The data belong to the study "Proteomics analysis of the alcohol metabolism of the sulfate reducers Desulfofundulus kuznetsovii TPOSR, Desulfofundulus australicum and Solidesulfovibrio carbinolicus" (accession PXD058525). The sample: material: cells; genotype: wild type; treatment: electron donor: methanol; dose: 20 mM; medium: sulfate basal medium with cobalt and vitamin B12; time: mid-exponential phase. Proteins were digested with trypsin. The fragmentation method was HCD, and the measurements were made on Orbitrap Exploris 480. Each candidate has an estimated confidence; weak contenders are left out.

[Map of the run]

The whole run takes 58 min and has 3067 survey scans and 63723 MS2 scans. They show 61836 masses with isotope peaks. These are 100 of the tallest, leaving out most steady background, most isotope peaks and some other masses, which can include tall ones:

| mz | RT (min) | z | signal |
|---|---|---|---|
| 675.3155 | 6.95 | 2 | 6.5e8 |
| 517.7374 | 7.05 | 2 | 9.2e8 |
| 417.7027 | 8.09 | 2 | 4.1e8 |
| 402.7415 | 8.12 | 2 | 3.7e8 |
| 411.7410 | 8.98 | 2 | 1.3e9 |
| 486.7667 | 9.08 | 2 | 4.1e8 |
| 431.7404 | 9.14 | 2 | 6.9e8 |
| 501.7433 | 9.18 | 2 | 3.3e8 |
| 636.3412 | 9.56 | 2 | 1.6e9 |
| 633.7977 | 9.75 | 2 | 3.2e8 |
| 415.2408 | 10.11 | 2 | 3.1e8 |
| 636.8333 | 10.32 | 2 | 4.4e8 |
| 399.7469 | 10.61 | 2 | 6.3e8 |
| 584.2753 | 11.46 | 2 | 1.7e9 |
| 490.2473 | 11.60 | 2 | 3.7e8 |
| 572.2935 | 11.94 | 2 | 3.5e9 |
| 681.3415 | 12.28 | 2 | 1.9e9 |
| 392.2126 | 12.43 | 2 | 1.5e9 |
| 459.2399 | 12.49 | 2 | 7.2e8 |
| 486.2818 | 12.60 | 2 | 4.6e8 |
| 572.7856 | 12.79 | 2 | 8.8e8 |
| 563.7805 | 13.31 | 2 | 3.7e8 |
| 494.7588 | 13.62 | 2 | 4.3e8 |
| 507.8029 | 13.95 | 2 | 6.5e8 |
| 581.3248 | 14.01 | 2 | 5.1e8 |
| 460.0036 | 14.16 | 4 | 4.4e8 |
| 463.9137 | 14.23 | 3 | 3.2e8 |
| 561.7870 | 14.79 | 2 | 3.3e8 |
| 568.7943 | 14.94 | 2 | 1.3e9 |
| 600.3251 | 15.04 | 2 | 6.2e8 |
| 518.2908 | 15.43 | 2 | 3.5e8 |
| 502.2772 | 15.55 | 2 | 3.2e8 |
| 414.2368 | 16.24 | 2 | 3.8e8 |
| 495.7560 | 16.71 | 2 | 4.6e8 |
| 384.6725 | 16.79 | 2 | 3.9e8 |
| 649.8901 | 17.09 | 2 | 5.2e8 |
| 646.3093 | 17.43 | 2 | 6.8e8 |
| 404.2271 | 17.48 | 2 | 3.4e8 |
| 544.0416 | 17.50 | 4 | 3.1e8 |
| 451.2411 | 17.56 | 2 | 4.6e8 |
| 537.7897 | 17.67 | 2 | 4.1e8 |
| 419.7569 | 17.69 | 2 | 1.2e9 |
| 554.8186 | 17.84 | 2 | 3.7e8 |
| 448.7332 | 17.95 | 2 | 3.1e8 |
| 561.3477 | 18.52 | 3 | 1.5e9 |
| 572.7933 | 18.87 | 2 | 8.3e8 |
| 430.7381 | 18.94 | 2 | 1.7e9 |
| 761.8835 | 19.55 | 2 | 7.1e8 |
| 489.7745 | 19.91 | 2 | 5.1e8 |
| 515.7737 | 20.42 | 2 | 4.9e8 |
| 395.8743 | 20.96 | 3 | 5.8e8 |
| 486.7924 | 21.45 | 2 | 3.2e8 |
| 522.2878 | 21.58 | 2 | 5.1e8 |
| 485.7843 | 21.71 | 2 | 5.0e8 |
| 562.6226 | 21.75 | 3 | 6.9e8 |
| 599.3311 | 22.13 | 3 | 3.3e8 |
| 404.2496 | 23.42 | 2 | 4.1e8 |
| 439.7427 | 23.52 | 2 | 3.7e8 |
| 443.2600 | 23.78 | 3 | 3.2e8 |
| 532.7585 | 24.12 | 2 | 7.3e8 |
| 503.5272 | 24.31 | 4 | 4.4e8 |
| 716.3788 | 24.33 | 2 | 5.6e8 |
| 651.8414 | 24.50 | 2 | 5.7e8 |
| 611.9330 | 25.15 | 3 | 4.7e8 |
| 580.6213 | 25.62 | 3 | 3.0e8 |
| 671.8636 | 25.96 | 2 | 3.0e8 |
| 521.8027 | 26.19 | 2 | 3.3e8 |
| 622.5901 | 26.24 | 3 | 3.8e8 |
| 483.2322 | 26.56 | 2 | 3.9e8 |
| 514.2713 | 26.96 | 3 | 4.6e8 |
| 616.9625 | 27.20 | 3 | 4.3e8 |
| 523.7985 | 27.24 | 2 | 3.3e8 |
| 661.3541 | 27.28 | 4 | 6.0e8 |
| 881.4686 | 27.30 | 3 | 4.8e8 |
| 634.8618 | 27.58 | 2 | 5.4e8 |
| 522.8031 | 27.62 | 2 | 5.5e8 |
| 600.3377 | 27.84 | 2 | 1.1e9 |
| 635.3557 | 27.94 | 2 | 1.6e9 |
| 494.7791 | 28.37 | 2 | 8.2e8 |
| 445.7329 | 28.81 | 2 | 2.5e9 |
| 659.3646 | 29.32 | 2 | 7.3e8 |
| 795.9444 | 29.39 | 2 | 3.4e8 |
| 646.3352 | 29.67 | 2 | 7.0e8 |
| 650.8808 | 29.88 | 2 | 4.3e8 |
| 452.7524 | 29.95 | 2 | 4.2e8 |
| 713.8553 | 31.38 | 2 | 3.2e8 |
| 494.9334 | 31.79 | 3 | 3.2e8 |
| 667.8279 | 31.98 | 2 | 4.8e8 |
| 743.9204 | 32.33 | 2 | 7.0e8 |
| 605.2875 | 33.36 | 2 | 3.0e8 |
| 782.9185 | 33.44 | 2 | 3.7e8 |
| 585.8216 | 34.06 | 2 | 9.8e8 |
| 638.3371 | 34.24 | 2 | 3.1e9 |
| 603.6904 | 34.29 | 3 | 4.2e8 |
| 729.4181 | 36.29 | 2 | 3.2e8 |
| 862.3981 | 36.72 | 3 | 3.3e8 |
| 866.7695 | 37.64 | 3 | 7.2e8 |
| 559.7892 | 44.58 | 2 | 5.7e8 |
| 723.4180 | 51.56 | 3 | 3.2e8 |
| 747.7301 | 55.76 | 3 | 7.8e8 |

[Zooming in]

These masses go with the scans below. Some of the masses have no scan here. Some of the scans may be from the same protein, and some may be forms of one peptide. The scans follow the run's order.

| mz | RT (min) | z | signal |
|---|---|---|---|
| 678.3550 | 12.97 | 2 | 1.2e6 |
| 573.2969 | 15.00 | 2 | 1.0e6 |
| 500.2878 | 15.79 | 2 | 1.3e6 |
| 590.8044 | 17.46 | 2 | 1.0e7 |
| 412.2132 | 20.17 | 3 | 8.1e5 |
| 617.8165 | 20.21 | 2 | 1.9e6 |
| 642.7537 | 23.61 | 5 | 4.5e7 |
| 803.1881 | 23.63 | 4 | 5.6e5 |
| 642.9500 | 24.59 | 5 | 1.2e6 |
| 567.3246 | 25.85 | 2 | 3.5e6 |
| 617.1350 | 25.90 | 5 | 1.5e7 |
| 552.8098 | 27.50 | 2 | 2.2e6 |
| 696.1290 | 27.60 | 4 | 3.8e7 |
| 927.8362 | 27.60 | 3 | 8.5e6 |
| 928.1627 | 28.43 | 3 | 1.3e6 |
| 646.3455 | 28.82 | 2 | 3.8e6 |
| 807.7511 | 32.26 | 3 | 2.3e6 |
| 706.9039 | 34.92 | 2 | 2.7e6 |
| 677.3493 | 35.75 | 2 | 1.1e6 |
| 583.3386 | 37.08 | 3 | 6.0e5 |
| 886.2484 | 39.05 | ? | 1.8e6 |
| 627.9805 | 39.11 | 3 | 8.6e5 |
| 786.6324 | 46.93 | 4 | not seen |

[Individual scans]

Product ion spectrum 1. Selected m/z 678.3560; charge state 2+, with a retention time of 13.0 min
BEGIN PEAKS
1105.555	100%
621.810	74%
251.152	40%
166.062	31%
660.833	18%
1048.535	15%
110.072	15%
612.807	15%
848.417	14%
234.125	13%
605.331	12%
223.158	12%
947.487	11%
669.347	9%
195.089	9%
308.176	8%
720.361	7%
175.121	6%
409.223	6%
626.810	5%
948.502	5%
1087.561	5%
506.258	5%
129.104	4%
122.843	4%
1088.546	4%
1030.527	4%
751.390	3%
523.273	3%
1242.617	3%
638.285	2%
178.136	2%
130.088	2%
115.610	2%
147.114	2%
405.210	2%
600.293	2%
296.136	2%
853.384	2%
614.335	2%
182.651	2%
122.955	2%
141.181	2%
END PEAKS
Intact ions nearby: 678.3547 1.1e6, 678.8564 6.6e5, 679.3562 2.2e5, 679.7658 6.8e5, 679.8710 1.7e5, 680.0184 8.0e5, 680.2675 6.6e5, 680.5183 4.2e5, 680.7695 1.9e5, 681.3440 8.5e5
Top candidate: IHGTVQDVTTER (firm, 99%)
Protein: histidine kinase (C3Y92_18755, A0A4P6HPX3, Solidesulfovibrio carbinolicus)
Peak annotations: H immonium 110.072, y1 175.121, int HG 195.089, a2 223.158, b2 251.152, int HGT 296.136, b3 308.176, y3 405.210, b4 409.223, y4 506.258, y5 605.331, y11-18^2 612.807, y11^2 621.810, precursor-18^2 669.347, y6 720.361, b7 751.390, y7 848.417, y8 947.487, y9-18 1030.527, y9 1048.535, y10-18 1087.561, y10 1105.555, y11 1242.617

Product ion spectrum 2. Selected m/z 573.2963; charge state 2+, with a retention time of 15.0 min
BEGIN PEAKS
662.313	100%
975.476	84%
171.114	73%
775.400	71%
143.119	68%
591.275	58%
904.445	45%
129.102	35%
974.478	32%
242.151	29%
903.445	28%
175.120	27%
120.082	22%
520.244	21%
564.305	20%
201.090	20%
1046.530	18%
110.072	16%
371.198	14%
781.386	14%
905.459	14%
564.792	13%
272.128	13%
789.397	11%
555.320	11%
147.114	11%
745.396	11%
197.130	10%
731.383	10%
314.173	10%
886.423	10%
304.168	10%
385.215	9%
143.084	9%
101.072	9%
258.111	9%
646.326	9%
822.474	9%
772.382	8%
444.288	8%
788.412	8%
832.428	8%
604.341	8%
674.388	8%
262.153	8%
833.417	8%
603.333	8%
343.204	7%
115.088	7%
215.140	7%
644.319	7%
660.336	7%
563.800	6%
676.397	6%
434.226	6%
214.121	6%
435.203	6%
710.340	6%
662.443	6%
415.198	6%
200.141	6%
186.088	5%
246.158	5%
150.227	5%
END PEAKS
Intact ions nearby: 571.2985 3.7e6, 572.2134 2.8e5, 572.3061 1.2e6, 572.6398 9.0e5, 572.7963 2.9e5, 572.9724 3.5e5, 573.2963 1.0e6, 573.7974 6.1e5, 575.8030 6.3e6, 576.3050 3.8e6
Top candidate: VAAELAASEER (firm, 99%)
Protein: histidine kinase (C3Y92_18755, A0A4P6HPX3, Solidesulfovibrio carbinolicus)
Peak annotations: int AA-28 115.088, int AA 143.084, a2 143.119, b2 171.114, y1 175.120, int AE 201.090, b3 242.151, int AAE 272.128, y2 304.168, int AEL 314.173, b4 371.198, y3-18 415.198, y4 520.244, b6 555.320, precursor-17^2 564.792, y5 591.275, y6 662.313, y7 775.400, y8-18 886.423, y8 904.445, y9 975.476, y10 1046.530

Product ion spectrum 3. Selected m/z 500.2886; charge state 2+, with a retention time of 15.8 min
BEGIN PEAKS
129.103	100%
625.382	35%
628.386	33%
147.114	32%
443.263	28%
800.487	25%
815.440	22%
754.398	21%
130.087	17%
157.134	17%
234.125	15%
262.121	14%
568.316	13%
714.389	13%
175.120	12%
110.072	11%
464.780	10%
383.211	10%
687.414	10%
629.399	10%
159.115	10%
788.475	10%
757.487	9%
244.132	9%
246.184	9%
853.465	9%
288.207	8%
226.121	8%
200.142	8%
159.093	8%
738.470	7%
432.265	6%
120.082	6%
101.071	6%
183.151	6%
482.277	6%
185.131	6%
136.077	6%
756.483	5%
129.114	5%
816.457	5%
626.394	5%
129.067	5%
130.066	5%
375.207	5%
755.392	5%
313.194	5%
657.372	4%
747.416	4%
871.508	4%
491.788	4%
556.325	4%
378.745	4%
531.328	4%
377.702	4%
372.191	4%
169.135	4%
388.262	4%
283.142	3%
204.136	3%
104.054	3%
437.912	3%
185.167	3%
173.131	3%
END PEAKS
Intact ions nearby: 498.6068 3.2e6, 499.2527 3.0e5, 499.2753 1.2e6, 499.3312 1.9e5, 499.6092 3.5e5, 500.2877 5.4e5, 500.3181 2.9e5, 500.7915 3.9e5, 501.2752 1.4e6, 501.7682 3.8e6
Top candidate: AGDKPVWVK (firm, 99%)
Protein: Dihydroorotate dehydrogenase (pyrD, A0A4P6HNF6, Solidesulfovibrio carbinolicus)
Peak annotations: a2 101.071, b2 129.067, y1-18 129.103, y1-17 130.087, y1 147.114, W immonium 159.093, b5-18^2 226.121, y2 246.184, b4 372.191, b7^2 377.702, y6^2 378.745, int PVW 383.211, y3 432.265, int PVWV 482.277, y4 531.328, b6 568.316, y5 628.386, b7 754.398, y6 756.483, b8 853.465, y7 871.508

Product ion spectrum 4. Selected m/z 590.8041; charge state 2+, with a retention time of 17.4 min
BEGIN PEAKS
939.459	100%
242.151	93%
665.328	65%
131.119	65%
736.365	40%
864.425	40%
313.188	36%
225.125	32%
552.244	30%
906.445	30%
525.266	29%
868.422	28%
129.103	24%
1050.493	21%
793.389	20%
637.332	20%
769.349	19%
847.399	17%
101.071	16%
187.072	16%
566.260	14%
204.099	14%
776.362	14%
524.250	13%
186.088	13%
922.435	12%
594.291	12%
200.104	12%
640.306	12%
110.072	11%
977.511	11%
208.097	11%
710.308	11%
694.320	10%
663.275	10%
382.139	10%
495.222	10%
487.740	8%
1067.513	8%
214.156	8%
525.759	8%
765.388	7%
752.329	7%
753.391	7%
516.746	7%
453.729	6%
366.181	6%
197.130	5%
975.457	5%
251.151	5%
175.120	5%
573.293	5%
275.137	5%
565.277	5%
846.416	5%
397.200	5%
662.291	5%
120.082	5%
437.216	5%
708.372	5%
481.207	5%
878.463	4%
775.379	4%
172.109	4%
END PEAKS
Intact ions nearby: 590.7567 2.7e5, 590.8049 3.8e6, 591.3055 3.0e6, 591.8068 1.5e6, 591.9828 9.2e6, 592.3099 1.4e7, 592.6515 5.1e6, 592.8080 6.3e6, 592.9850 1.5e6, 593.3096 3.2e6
Top candidate: IQAVEDHLAQG (firm, 99%)
Protein: Thiamine-binding protein domain-containing protein (C3Y92_07965, A0A4P6I0D7, Solidesulfovibrio carbinolicus)
Peak annotations: Q immonium 101.071, H immonium 110.072, int QA-28 172.109, y2-18 186.088, y2-17 187.072, int QA 200.104, y2 204.099, a2 214.156, b2-17 225.125, b2 242.151, int HL 251.151, y3 275.137, b3 313.188, int DHL 366.181, int EDH 382.139, b7^2 397.200, int DHLA 437.216, int VEDH 481.207, int EDHL 495.222, y6 640.306, y7-17 752.329, a7 765.388, y7 769.349, b7-18 775.379, b7-17 776.362, b7 793.389, y8 868.422, y9-17 922.435, y9 939.459, b9 977.511, y10-17 1050.493, y10 1067.513

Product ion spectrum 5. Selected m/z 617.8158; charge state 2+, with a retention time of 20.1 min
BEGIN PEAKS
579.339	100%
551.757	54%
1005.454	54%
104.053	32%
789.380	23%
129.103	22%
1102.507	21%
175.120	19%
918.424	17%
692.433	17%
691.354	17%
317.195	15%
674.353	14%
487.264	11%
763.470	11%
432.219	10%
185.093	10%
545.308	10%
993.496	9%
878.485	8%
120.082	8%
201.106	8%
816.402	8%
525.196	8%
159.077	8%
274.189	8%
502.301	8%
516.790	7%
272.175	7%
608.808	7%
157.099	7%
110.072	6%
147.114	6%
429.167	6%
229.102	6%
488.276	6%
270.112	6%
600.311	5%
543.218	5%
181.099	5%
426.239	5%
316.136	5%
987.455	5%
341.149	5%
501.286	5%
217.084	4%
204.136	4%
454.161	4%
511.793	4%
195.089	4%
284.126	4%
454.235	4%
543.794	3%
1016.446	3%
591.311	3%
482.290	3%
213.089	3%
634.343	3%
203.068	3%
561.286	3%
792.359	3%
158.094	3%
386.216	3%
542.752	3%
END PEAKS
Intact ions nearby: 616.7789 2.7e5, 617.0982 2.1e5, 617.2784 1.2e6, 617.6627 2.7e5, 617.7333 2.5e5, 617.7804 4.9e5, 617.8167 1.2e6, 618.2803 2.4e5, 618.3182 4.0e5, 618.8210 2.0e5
Top candidate: SDGPDALPGLHR (firm, 99%)
Protein: histidine kinase (C3Y92_18755, A0A4P6HPX3, Solidesulfovibrio carbinolicus)
Peak annotations: H immonium 110.072, y1-17 158.094, y1 175.120, b2 203.068, int DGP 270.112, int PDA 284.126, int GPDA 341.149, b5-18 454.161, y4 482.290, y9^2 488.276, y10^2 516.790, b6-18 525.196, b6 543.218, y5 579.339, precursor-18^2 608.808, y6 692.433, y7 763.470, b9-18 792.359, y8 878.485

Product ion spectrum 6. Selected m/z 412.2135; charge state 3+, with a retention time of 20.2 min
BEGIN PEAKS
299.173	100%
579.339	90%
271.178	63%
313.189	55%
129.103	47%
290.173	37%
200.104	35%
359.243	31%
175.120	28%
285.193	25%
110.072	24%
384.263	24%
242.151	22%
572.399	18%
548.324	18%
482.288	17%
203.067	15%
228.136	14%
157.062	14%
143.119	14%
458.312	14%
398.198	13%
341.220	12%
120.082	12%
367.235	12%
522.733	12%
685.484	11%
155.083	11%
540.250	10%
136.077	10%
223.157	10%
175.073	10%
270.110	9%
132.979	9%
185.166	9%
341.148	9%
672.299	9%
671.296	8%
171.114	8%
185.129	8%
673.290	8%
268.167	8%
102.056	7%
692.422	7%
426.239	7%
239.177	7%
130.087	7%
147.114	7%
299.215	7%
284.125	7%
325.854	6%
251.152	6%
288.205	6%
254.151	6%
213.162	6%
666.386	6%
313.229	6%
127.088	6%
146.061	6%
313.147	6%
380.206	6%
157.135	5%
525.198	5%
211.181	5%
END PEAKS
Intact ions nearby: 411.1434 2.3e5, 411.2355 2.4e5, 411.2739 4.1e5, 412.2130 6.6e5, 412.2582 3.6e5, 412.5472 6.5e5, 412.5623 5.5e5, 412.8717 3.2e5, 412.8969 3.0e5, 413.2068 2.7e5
Same neutral mass as scan 5, at another charge and at about the same time. The peaks in common include that scan's b2, y1, y4, y5 and y6.
Top candidate: SDGPDALPGLHR (good, 90%)
Protein: histidine kinase (C3Y92_18755, A0A4P6HPX3, Solidesulfovibrio carbinolicus)
Peak annotations: H immonium 110.072, a2 175.073, y1 175.120, b2 203.067, int LPG 268.167, int DGP 270.110, int PDA 284.125, y5^2 290.173, y9^3 325.854, int GPDA 341.148, y4 482.288, b6-18 525.198, y5 579.339, y6 692.422

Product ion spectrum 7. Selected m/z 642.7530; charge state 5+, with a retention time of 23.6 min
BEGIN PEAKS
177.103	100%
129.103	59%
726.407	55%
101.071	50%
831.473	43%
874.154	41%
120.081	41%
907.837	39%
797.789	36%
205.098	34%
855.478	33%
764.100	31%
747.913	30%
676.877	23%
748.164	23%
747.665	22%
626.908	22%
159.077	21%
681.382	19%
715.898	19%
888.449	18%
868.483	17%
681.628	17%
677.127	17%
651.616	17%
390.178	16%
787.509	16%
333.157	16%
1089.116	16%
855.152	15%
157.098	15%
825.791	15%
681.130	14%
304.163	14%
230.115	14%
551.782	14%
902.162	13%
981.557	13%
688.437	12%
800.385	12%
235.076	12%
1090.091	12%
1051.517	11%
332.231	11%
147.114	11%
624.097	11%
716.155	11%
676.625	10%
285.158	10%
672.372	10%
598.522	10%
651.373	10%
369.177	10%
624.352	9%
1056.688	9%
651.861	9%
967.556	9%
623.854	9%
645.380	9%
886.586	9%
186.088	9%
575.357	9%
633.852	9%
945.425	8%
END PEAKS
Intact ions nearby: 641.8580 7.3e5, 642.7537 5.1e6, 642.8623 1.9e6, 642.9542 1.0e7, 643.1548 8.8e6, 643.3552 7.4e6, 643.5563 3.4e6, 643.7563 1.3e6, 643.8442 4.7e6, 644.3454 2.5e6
Top candidate: GFQGVTGATTINETHDAEKPVGLVVIKDGKK (firm, 99%)
Protein: Branched-chain amino acid ABC transporter substrate-binding protein (C3Y92_17500, A0A4P6HNV8, Solidesulfovibrio carbinolicus)
Peak annotations: Q immonium 101.071, F immonium 120.081, y1-18 129.103, y1 147.114, int GV 157.098, int TG 159.077, a2 177.103, int QG 186.088, b2 205.098, int TGA 230.115, int QGV 285.158, y3 332.231, b3 333.157, b4 390.178, y5 575.357, y12^2 626.908, y18^3 645.380, y6 688.437, y20^3 726.407, y21^3 764.100, y7 787.509, y22^3 797.789, y23^3 831.473, y24^3 855.152, y25^3 874.154, y8 886.586, y26^3 907.837, y18^2 967.556, y10 1056.688, y20^2 1089.116

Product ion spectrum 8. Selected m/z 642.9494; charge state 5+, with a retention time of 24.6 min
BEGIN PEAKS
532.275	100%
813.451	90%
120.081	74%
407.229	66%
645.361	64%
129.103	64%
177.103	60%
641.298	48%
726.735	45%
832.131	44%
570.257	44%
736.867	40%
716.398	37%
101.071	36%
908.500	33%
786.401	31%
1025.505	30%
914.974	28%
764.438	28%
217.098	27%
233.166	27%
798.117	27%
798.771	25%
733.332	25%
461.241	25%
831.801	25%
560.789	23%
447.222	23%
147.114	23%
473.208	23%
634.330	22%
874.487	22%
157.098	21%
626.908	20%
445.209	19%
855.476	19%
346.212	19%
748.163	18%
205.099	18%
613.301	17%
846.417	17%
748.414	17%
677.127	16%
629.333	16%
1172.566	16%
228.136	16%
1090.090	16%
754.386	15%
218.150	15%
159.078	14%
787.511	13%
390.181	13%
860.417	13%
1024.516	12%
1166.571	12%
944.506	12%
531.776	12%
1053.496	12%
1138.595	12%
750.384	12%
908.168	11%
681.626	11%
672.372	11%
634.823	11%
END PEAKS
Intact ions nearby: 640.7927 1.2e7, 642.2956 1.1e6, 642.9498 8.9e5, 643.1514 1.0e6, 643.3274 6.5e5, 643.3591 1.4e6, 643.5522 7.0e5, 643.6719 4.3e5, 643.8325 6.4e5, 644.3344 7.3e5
Relative to scan 7, the neutral mass is about 0.98 Da heavier. Shared peaks include scan 7's b2, b4, y1, y7 and y12^2. Shifted by that mass, divided by the ion's charge: scan 7's y20^3 to 726.735, y21^3 to 764.438, y22^3 to 798.117, y23^3 to 831.801, y24^3 to 855.476.
Top candidate: GFQGVTGATTIN[Deamidated]ETHDAEKPVGLVVIKDGKK (tentative, 60%); GFQGVTGATTINETHDAEKPVGLVVIKDGKK at M+1 (speculative, 10%)
Protein: Branched-chain amino acid ABC transporter substrate-binding protein (C3Y92_17500, A0A4P6HNV8, Solidesulfovibrio carbinolicus), if the peptide is right
Peak annotations (first sequence): Q immonium 101.071, F immonium 120.081, y1-18 129.103, y1 147.114, a2 177.103, b2 205.099, b4 390.181, y12^2 626.908, y20^3 726.735, y21^3 764.438, y7 787.511, y22^3 798.117, y23^3 831.801, y23^3 13C 832.131, y24^3 855.476, y25^3 874.487, y26^3 908.168, y26^3 13C 908.500

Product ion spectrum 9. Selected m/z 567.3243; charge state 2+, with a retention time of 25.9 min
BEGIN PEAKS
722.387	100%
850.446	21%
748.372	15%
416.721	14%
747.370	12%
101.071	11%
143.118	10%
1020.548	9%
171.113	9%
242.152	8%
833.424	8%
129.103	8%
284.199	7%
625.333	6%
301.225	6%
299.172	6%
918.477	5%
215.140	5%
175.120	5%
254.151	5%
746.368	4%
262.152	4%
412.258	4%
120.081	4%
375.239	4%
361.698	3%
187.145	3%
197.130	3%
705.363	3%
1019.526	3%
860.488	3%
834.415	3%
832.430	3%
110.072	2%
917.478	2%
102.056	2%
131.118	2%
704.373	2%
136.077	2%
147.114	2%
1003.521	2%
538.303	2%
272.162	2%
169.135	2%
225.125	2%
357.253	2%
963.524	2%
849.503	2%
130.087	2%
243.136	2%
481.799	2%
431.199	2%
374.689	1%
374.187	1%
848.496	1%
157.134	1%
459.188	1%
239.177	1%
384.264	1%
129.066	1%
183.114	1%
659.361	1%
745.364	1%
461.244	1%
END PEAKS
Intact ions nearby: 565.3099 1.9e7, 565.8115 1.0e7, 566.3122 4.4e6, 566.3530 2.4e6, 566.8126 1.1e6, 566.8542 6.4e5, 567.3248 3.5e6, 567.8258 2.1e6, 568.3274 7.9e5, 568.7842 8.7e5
Top candidate: LGIQPSYLSR (firm, 99%)
Protein: histidine kinase (C3Y92_18755, A0A4P6HPX3, Solidesulfovibrio carbinolicus)
Peak annotations: Q immonium 101.071, Y immonium 136.077, a2 143.118, b2 171.113, y1 175.120, int IQ 242.152, y2 262.152, b3 284.199, int GIQ 299.172, y6^2 361.698, y3 375.239, a4 384.264, b4 412.258, y7-18^2 416.721, int PSYL 461.244, y4 538.303, y5 625.333, y6-18 704.373, y6-17 705.363, y6 722.387, y7-18 832.430, y7-17 833.424, y7 850.446, y8 963.524, y9-17 1003.521, y9 1020.548

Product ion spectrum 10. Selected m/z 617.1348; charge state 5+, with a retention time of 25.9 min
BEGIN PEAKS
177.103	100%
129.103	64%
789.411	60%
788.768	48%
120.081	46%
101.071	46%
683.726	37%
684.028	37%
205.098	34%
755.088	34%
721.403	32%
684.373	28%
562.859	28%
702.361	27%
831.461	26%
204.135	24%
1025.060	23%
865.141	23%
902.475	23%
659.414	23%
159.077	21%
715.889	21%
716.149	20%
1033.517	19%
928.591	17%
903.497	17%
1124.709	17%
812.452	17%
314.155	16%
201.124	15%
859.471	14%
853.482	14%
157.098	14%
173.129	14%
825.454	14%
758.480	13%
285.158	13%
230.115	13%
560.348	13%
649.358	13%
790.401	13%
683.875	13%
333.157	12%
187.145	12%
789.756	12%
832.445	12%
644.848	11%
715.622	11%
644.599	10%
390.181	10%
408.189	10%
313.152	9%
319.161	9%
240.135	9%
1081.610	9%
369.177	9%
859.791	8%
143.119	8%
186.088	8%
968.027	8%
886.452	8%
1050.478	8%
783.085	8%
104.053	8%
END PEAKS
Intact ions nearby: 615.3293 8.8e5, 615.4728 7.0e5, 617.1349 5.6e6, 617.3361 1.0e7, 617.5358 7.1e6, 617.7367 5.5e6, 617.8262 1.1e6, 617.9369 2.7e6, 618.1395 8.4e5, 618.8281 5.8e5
Relative to scan 7, this peptide measures about 128.09 Da lighter. Recurring here: that scan's b2, b3 and b4. Moved by the same mass: that scan's y3 to 204.135 (y2 here), y6 to 560.348 (y5 here), y7 to 659.414 (y6 here), y8 to 758.480 (y7 here), y10 to 928.591 (y9 here).
Top candidate: GFQGVTGATTINETHDAEKPVGLVVIKDGK (firm, 99%)
Protein: Branched-chain amino acid ABC transporter substrate-binding protein (C3Y92_17500, A0A4P6HNV8, Solidesulfovibrio carbinolicus)
Peak annotations: Q immonium 101.071, F immonium 120.081, y1-18 129.103, int GV 157.098, int TG 159.077, int VT-28 173.129, a2 177.103, int QG 186.088, int VT 201.124, y2 204.135, b2 205.098, int TGA 230.115, int QGV 285.158, y3 319.161, b3 333.157, b4 390.181, y5 560.348, y11^2 562.859, y6 659.414, y20^3 721.403, y21^3 755.088, y7 758.480, y22^3 788.768, y23^3 812.452, y24^3 831.461, y25^3 865.141, y9 928.591, y18^2 968.027, y19^2 1025.060, y20^2 1081.610, y11 1124.709

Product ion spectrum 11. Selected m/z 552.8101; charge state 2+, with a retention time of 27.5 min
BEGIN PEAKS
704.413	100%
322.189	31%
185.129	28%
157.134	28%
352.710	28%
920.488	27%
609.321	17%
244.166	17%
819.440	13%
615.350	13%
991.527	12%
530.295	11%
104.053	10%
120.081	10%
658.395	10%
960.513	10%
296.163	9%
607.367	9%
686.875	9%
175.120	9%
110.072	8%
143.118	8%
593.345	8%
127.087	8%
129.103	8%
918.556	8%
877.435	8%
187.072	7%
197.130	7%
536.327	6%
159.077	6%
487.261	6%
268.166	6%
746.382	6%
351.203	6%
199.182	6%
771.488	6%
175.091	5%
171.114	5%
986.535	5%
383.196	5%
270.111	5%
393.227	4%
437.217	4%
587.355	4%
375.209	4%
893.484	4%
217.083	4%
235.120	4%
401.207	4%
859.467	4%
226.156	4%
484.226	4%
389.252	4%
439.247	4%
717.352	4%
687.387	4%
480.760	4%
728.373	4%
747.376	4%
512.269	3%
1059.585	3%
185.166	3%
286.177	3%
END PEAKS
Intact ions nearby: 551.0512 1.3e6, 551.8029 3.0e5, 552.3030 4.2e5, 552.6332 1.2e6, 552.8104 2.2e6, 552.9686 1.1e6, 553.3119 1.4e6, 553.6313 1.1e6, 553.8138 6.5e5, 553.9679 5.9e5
Top candidate: LATDPAFTLR (firm, 99%)
Protein: histidine kinase (C3Y92_18755, A0A4P6HPX3, Solidesulfovibrio carbinolicus)
Peak annotations: F immonium 120.081, a2 157.134, y1 175.120, b2 185.129, int TD 217.083, b3-18 268.166, b3 286.177, y6^2 352.710, b4-18 383.196, y3 389.252, b4 401.207, y9-18^2 487.261, y4 536.327, y6-17 687.387, y6 704.413, y7 819.440, y8 920.488, y9 991.527

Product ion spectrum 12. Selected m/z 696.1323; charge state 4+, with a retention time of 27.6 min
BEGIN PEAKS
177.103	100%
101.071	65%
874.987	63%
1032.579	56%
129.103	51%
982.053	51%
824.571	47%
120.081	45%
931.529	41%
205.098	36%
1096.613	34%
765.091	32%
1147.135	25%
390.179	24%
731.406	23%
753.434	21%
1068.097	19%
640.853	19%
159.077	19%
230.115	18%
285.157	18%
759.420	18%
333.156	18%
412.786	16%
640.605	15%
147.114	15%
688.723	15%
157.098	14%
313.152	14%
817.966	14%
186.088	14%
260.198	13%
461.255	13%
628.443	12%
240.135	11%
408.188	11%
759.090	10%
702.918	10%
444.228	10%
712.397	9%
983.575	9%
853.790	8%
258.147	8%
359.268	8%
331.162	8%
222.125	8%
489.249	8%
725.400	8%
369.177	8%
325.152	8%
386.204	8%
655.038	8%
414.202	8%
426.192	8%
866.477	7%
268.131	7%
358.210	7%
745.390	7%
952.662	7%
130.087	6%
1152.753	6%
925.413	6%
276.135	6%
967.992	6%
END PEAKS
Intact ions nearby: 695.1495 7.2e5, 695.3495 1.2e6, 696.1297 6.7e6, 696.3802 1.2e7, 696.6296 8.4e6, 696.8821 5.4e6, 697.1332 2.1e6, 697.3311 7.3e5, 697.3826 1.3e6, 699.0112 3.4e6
Compared with scan 10, this peptide measures about 300.14 Da lighter. Recurring here: that scan's b2, b3 and b4. Shifted by that mass, divided by the ion's charge: that scan's y6 to 359.268 (y3 here), y9 to 628.443 (y6 here), y11 to 824.571 (y8 here), y11^2 to 412.786 (y8^2 here), y18^2 to 817.966 (y15^2 here).
Top candidate: GFQGVTGATTINETHDAEKPVGLVVIK (firm, 99%)
Protein: Branched-chain amino acid ABC transporter substrate-binding protein (C3Y92_17500, A0A4P6HNV8, Solidesulfovibrio carbinolicus)
Peak annotations: Q immonium 101.071, F immonium 120.081, y1-18 129.103, y1-17 130.087, y1 147.114, int GV 157.098, int TG 159.077, a2 177.103, int QG 186.088, b2 205.098, int TGA 230.115, int EK-18 240.135, int EK 258.147, y2 260.198, int FQ 276.135, int QGV 285.157, int TGAT 331.162, b3 333.156, y3 359.268, int QGVT 386.204, b4 390.179, y8^2 412.786, a5 461.255, b5 489.249, y6 628.443, y18^3 655.038, y19^3 688.723, y13^2 702.918, y20^3 712.397, y21^3 731.406, y22^3 765.091, y15^2 817.966, y8 824.571, y16-17^2 866.477, y16^2 874.987, y17^2 931.529, y9 952.662, y18^2 982.053, y19^2 1032.579, y20^2 1068.097, y21^2 1096.613, y22^2 1147.135, y11 1152.753

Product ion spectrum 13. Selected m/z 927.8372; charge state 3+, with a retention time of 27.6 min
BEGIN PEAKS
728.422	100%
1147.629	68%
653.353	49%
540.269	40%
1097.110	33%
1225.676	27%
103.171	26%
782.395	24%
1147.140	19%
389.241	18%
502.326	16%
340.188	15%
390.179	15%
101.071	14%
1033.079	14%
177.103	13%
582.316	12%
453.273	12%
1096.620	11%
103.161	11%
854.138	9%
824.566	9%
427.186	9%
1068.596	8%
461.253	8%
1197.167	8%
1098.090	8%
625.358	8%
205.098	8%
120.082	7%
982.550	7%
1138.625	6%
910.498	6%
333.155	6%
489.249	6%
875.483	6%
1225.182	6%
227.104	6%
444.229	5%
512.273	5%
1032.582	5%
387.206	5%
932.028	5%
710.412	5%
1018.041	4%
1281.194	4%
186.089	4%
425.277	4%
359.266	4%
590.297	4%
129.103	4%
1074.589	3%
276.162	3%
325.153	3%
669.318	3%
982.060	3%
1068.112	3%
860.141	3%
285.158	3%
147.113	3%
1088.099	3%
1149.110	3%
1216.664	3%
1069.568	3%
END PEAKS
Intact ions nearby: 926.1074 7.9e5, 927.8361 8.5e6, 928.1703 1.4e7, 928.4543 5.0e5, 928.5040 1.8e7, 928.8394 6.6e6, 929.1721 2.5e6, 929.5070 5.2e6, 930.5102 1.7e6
The same neutral mass as scan 12, at another charge and at about the same time. Recurring here: scan 12's y1, y3, y8, y18^2, y19^2, y20^2, y21^2 and y22^2.
Top candidate: GFQGVTGATTINETHDAEKPVGLVVIK (good, 90%)
Protein: Branched-chain amino acid ABC transporter substrate-binding protein (C3Y92_17500, A0A4P6HNV8, Solidesulfovibrio carbinolicus)
Peak annotations: Q immonium 101.071, F immonium 120.082, y1-18 129.103, y1 147.113, a2 177.103, b2 205.098, b3 333.155, y3 359.266, b4 390.179, a5 461.253, b5 489.249, b6 590.297, y8 824.566, y18^2 982.060, y19^2 1032.582, y20^2 1068.112, y21-17^2 1088.099, y21^2 1096.620, y22-17^2 1138.625, y22^2 1147.140, y24-17^2 1216.664, y24^2 1225.182

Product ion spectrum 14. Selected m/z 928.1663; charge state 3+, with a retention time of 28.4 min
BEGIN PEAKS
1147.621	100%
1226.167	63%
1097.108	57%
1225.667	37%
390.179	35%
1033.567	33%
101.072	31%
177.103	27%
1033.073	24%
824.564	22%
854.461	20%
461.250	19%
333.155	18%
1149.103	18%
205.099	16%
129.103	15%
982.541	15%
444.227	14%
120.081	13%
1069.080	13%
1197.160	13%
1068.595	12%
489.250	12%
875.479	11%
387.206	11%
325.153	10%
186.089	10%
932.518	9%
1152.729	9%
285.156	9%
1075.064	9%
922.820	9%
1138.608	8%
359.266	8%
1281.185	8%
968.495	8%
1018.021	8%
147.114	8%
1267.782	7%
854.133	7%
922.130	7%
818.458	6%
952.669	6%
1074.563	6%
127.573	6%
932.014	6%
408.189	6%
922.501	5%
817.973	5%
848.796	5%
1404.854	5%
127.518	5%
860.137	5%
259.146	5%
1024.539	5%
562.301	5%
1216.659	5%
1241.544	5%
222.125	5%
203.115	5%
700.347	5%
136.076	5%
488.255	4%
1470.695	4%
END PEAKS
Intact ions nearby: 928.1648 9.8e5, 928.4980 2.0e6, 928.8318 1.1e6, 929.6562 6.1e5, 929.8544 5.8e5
Compared with scan 12, this peptide measures about 0.98 Da heavier. Shared peaks include that scan's b4, b5, y1, y3, y8, y9, y11 and y15^2. Shifted by that mass, divided by the ion's charge: that scan's y16^2 to 875.479, y17^2 to 932.014, y18^2 to 982.541, y19^2 to 1033.073, y20^2 to 1068.595.
Top candidate: GFQGVTGATTIN[Deamidated]ETHDAEKPVGLVVIK (good, 90%)
Protein: Branched-chain amino acid ABC transporter substrate-binding protein (C3Y92_17500, A0A4P6HNV8, Solidesulfovibrio carbinolicus)
Peak annotations: Q immonium 101.072, F immonium 120.081, y1-18 129.103, y1 147.114, a2 177.103, int QG 186.089, b2 205.099, int QGV 285.156, b3 333.155, y3 359.266, b4 390.179, a5 461.250, b5 489.250, b8-18 700.347, y15^2 817.973, y8 824.564, y25^3 860.137, y16^2 875.479, precursor-17^3 922.501, y17^2 932.014, y17^2 13C 932.518, y9 952.669, y18^2 982.541, y19-17^2 1024.539, y19^2 1033.073, y19^2 13C 1033.567, y20^2 1068.595, y21^2 1097.108, y22-18^2 1138.608, y22^2 1147.621, y11 1152.729, y23^2 1197.160, y24-18^2 1216.659, y24^2 1225.667, y24^2 13C 1226.167, y12 1267.782, y25-17^2 1281.185, y13 1404.854

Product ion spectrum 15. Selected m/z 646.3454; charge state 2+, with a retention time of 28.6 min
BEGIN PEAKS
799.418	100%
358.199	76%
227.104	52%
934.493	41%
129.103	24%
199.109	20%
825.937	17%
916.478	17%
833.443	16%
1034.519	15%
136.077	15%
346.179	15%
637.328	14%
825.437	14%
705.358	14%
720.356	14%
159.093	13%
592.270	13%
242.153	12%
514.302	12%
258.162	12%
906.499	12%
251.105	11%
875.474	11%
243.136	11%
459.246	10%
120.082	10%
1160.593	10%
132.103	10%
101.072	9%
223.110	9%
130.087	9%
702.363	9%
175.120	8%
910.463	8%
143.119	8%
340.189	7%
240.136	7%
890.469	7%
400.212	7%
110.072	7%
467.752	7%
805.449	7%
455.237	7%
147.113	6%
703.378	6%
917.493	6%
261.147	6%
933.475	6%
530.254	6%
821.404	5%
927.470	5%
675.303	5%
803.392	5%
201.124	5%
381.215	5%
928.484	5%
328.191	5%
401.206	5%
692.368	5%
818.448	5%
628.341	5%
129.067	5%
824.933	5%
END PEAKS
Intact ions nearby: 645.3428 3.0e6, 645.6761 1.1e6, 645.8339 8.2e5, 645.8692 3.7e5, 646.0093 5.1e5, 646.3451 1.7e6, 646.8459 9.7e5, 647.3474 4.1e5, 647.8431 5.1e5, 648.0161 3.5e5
Top candidate: KIYEGEITPEL (firm, 99%)
Protein: Branched-chain amino acid ABC transporter substrate-binding protein (C3Y92_17500, A0A4P6HNV8, Solidesulfovibrio carbinolicus)
Peak annotations: y1 132.103, Y immonium 136.077, y2-18 243.136, y2 261.147, y3-18 340.189, y3 358.199, int GEIT 401.206, y4 459.246, b8^2 467.752, precursor-18^2 637.328, a6 692.368, b6-18 702.363, b6 720.356, a7 805.449, b7 833.443, a8 906.499, b8-18 916.478, b8 934.493, b10 1160.593

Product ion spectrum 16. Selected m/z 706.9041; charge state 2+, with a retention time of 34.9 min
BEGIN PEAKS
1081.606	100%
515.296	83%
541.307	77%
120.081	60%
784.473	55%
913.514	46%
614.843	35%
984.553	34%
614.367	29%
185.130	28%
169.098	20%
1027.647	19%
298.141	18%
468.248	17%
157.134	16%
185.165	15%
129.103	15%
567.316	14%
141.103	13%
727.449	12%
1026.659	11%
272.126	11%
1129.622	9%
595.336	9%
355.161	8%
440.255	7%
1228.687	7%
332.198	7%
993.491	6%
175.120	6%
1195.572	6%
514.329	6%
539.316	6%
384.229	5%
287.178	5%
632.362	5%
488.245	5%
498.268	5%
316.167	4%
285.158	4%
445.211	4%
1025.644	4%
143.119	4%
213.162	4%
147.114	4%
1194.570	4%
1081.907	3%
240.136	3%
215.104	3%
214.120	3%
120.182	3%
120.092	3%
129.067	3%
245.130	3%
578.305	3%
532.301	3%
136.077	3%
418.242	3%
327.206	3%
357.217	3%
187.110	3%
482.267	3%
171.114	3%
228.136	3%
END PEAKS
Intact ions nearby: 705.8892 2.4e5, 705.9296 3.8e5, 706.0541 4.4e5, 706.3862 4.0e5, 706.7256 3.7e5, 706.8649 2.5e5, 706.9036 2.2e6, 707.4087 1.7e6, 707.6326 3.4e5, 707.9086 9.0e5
Top candidate: ALFPAEGLVPGSVR (firm, 99%)
Protein: Uncharacterized protein (C3Y92_12680, A0A4P6HM02, Solidesulfovibrio carbinolicus)
Peak annotations: F immonium 120.081, int PA-28 141.103, int GL-28 143.119, a2 157.134, int PA 169.098, int GL 171.114, y1 175.120, b2 185.130, int LV-28 185.165, int SV 187.110, int LV 213.162, int FP 245.130, int PAE 298.141, int FPA 316.167, b3 332.198, int PAEG 355.161, y8-17^2 384.229, y4 418.242, int FPAE 445.211, int PAEGL 468.248, y5-17 498.268, y5 515.296, y11-18^2 532.301, y11^2 541.307, int PAEGLV 567.316, y6 614.367, y12^2 614.843, y7 727.449, y8 784.473, y9 913.514, y10 984.553, y11 1081.606, y12 1228.687
Probably co-isolated: QVRPNPWDIVAEKYPEGTILEGSVK (4+, m/z 707.13): y1 147.114, b2 228.136, b5 595.336, y6 632.362, b8 993.491, y11 1129.622

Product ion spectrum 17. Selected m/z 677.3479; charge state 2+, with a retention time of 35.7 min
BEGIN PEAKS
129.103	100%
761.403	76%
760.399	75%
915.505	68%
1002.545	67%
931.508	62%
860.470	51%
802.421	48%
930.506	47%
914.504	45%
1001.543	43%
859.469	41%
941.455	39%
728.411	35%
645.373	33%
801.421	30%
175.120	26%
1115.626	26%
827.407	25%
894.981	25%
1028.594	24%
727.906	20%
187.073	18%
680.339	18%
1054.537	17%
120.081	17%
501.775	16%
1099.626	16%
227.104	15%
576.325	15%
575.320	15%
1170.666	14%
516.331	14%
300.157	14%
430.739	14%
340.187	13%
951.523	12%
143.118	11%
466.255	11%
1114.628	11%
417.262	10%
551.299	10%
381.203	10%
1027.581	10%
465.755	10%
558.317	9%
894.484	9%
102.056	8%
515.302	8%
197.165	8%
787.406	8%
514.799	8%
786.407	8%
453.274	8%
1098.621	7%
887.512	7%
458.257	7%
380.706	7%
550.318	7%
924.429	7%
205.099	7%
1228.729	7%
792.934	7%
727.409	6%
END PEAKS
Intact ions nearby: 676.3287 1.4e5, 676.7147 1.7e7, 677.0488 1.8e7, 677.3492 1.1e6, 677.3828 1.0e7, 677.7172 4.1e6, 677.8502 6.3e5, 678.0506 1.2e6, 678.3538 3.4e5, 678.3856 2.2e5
Top candidate: EGLLNFENVYR (good, 90%)
Protein: histidine kinase (C3Y92_18755, A0A4P6HPX3, Solidesulfovibrio carbinolicus)
Peak annotations: a1 102.056, F immonium 120.081, y1 175.120, b2 187.073, b3 300.157, y4 551.299, y5 680.339, y6 827.407, y7-17 924.429, y7 941.455, y8 1054.537
Probably co-isolated: KIGFEPELLAAVDEVNKR (3+, m/z 676.71): y3 417.262, y4 516.331, b5 575.320, y5 645.373, y6 760.399, b7 801.421, y7 859.469, b8 914.504, y8 930.506, y9 1001.543, b9 1027.581, b10 1098.621, y10 1114.628

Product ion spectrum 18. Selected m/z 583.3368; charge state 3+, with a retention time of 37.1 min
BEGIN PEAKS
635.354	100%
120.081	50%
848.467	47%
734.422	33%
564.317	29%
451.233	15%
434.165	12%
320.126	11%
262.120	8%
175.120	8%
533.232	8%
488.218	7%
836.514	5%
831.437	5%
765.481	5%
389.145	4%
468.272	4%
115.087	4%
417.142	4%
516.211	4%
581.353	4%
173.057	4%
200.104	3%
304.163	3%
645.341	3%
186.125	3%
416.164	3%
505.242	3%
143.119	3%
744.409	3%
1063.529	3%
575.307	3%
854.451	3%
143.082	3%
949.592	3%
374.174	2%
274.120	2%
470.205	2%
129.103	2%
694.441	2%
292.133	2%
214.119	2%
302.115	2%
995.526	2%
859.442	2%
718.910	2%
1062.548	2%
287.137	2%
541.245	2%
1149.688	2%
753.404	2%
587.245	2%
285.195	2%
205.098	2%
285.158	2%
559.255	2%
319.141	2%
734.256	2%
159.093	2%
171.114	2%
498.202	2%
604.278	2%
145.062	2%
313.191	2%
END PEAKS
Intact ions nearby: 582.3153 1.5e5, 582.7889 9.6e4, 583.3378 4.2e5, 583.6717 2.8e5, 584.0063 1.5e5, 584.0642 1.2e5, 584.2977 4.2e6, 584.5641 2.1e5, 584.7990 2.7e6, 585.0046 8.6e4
Top candidate: AAGIASQAELAALLGVHR (firm, 99%)
Protein: Transcriptional regulator (C3Y92_04925, A0A4P6HQ39, Solidesulfovibrio carbinolicus)
Peak annotations: a2 115.087, b2 143.082, y1 175.120, b3 200.104, a4 285.195, b4 313.191, y4 468.272, y5 581.353, y6 694.441, y7 765.481, y8 836.514, y9 949.592, y11 1149.688
Probably co-isolated: DGFNVALFER (2+, m/z 584.29): b2 173.057, y2 304.163, b3 320.126, y3 451.233, y4 564.317, b6 604.278, y5 635.354, y6 734.422, y7 848.467

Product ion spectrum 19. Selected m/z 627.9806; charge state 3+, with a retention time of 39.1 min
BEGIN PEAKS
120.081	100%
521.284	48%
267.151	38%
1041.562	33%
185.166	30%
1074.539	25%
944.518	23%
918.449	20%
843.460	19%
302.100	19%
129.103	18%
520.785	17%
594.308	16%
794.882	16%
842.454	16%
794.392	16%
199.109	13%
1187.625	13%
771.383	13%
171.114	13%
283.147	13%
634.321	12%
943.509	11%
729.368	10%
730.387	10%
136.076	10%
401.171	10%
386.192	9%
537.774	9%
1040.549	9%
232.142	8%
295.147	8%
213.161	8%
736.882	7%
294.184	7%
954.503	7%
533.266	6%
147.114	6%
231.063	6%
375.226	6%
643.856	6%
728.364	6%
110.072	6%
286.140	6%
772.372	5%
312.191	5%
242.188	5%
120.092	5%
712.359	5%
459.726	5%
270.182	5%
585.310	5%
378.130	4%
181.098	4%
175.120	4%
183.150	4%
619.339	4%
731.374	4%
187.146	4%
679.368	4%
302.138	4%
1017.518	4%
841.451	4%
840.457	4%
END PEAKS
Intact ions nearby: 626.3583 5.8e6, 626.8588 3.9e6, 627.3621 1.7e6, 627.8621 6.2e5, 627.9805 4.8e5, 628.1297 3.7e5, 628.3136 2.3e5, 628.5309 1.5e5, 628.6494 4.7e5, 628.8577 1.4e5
Top candidate: FFDDAVLGVFHTTAEGR (firm, 99%)
Protein: histidine kinase (C3Y92_18755, A0A4P6HPX3, Solidesulfovibrio carbinolicus)
Peak annotations: H immonium 110.072, F immonium 120.081, int AV 171.114, y1 175.120, y3^2 181.098, int VL-28 185.166, int VL 213.161, int DD 231.063, y2 232.142, a2 267.151, int VLG 270.182, int DAV 286.140, b2 295.147, int DDA 302.100, int TAE 302.138, int FDD 378.130, y7^2 386.192, int DDAV 401.171, y8^2 459.726, y5 533.266, y10^2 537.774, y11-18^2 585.310, y11^2 594.308, y6 634.321, y12^2 643.856, y13^2 679.368, y14-17^2 728.364, y14^2 736.882, y7 771.383, y15^2 794.392, y8 918.449, y9 1017.518, y10 1074.539, y11 1187.625

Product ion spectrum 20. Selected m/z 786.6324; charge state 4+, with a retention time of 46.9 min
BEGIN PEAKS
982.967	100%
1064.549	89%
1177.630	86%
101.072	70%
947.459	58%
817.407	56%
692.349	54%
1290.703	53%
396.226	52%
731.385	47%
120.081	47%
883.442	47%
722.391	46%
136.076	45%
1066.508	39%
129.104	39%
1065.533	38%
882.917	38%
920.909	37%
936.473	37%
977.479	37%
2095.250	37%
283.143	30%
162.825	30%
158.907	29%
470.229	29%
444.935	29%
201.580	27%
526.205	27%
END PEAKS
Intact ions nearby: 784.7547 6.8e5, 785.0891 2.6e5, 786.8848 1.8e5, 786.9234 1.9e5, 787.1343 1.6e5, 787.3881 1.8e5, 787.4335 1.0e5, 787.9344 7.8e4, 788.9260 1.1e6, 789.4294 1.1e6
Top candidate: LFGYASPQAMLAEMGDDVSAGFAEPEKRR (tentative, 60%)
Protein: histidine kinase (C3Y92_18755, A0A4P6HPX3, Solidesulfovibrio carbinolicus), if the peptide is right
Peak annotations: Q immonium 101.072, F immonium 120.081, Y immonium 136.076, y13^2 731.385, y15^2 817.407, y16^2 882.917, y17^2 947.459, y18^2 982.967, b10 1066.508
Probably co-isolated: GPQLLQDVWFLEK (2+, m/z 786.93): b3 283.143, b4 396.226, y5 722.391, y8 1064.549, y9 1177.630

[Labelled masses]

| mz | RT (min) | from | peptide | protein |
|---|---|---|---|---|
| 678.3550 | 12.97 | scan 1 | IHGTVQDVTTER | histidine kinase (A0A4P6HPX3) |
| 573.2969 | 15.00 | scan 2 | VAAELAASEER | histidine kinase (A0A4P6HPX3) |
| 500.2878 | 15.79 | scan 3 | AGDKPVWVK | pyrD |
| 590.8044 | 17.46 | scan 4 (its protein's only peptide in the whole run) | IQAVEDHLAQG | Thiamine-binding protein domain-containing protein (A0A4P6I0D7) (rests on one peptide) |
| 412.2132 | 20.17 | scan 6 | SDGPDALPGLHR | histidine kinase (A0A4P6HPX3) |
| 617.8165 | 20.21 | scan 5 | SDGPDALPGLHR | histidine kinase (A0A4P6HPX3) |
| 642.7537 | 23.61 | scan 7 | GFQGVTGATTINETHDAEKPVGLVVIKDGKK | Branched-chain amino acid ABC transporter substrate-binding protein (A0A4P6HNV8) |
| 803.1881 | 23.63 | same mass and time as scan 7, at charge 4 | GFQGVTGATTINETHDAEKPVGLVVIKDGKK | Branched-chain amino acid ABC transporter substrate-binding protein (A0A4P6HNV8) |
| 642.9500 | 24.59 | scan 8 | GFQGVTGATTIN[Deamidated]ETHDAEKPVGLVVIKDGKK (uncertain) | Branched-chain amino acid ABC transporter substrate-binding protein (A0A4P6HNV8), if the peptide is right |
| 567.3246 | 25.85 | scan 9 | LGIQPSYLSR | histidine kinase (A0A4P6HPX3) |
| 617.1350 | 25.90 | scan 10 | GFQGVTGATTINETHDAEKPVGLVVIKDGK | Branched-chain amino acid ABC transporter substrate-binding protein (A0A4P6HNV8) |
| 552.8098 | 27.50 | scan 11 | LATDPAFTLR | histidine kinase (A0A4P6HPX3) |
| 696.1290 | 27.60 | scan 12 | GFQGVTGATTINETHDAEKPVGLVVIK | Branched-chain amino acid ABC transporter substrate-binding protein (A0A4P6HNV8) |
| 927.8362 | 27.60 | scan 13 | GFQGVTGATTINETHDAEKPVGLVVIK | Branched-chain amino acid ABC transporter substrate-binding protein (A0A4P6HNV8) |
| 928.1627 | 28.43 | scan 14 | GFQGVTGATTIN[Deamidated]ETHDAEKPVGLVVIK | Branched-chain amino acid ABC transporter substrate-binding protein (A0A4P6HNV8) |
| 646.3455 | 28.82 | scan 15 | KIYEGEITPEL | Branched-chain amino acid ABC transporter substrate-binding protein (A0A4P6HNV8) |
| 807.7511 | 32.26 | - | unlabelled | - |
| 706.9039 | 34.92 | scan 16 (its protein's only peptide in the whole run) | ALFPAEGLVPGSVR | Uncharacterized protein (A0A4P6HM02) (rests on one peptide) |
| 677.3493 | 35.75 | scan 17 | EGLLNFENVYR | histidine kinase (A0A4P6HPX3) |
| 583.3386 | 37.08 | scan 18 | AAGIASQAELAALLGVHR | Transcriptional regulator (A0A4P6HQ39) |
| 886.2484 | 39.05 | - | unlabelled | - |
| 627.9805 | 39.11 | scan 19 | FFDDAVLGVFHTTAEGR | histidine kinase (A0A4P6HPX3) |
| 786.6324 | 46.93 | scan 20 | LFGYASPQAMLAEMGDDVSAGFAEPEKRR (uncertain) | histidine kinase (A0A4P6HPX3), if the peptide is right |

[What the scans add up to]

- Scans 1, 2, 5, 6, 9, 11, 17 and 19: 7 peptides of histidine kinase (C3Y92_18755, A0A4P6HPX3, Solidesulfovibrio carbinolicus). These scans cover residues 20-29, 35-44, 223-234, 392-403, 491-507, 556-566 and 604-614 of its 983 residues. Scan 20 may belong here too.
- Scans 7, 10, 12, 13, 14 and 15: 4 peptides of Branched-chain amino acid ABC transporter substrate-binding protein (C3Y92_17500, A0A4P6HNV8, Solidesulfovibrio carbinolicus). These scans cover residues 337-377 of its 377 residues. Scan 8 may belong here too.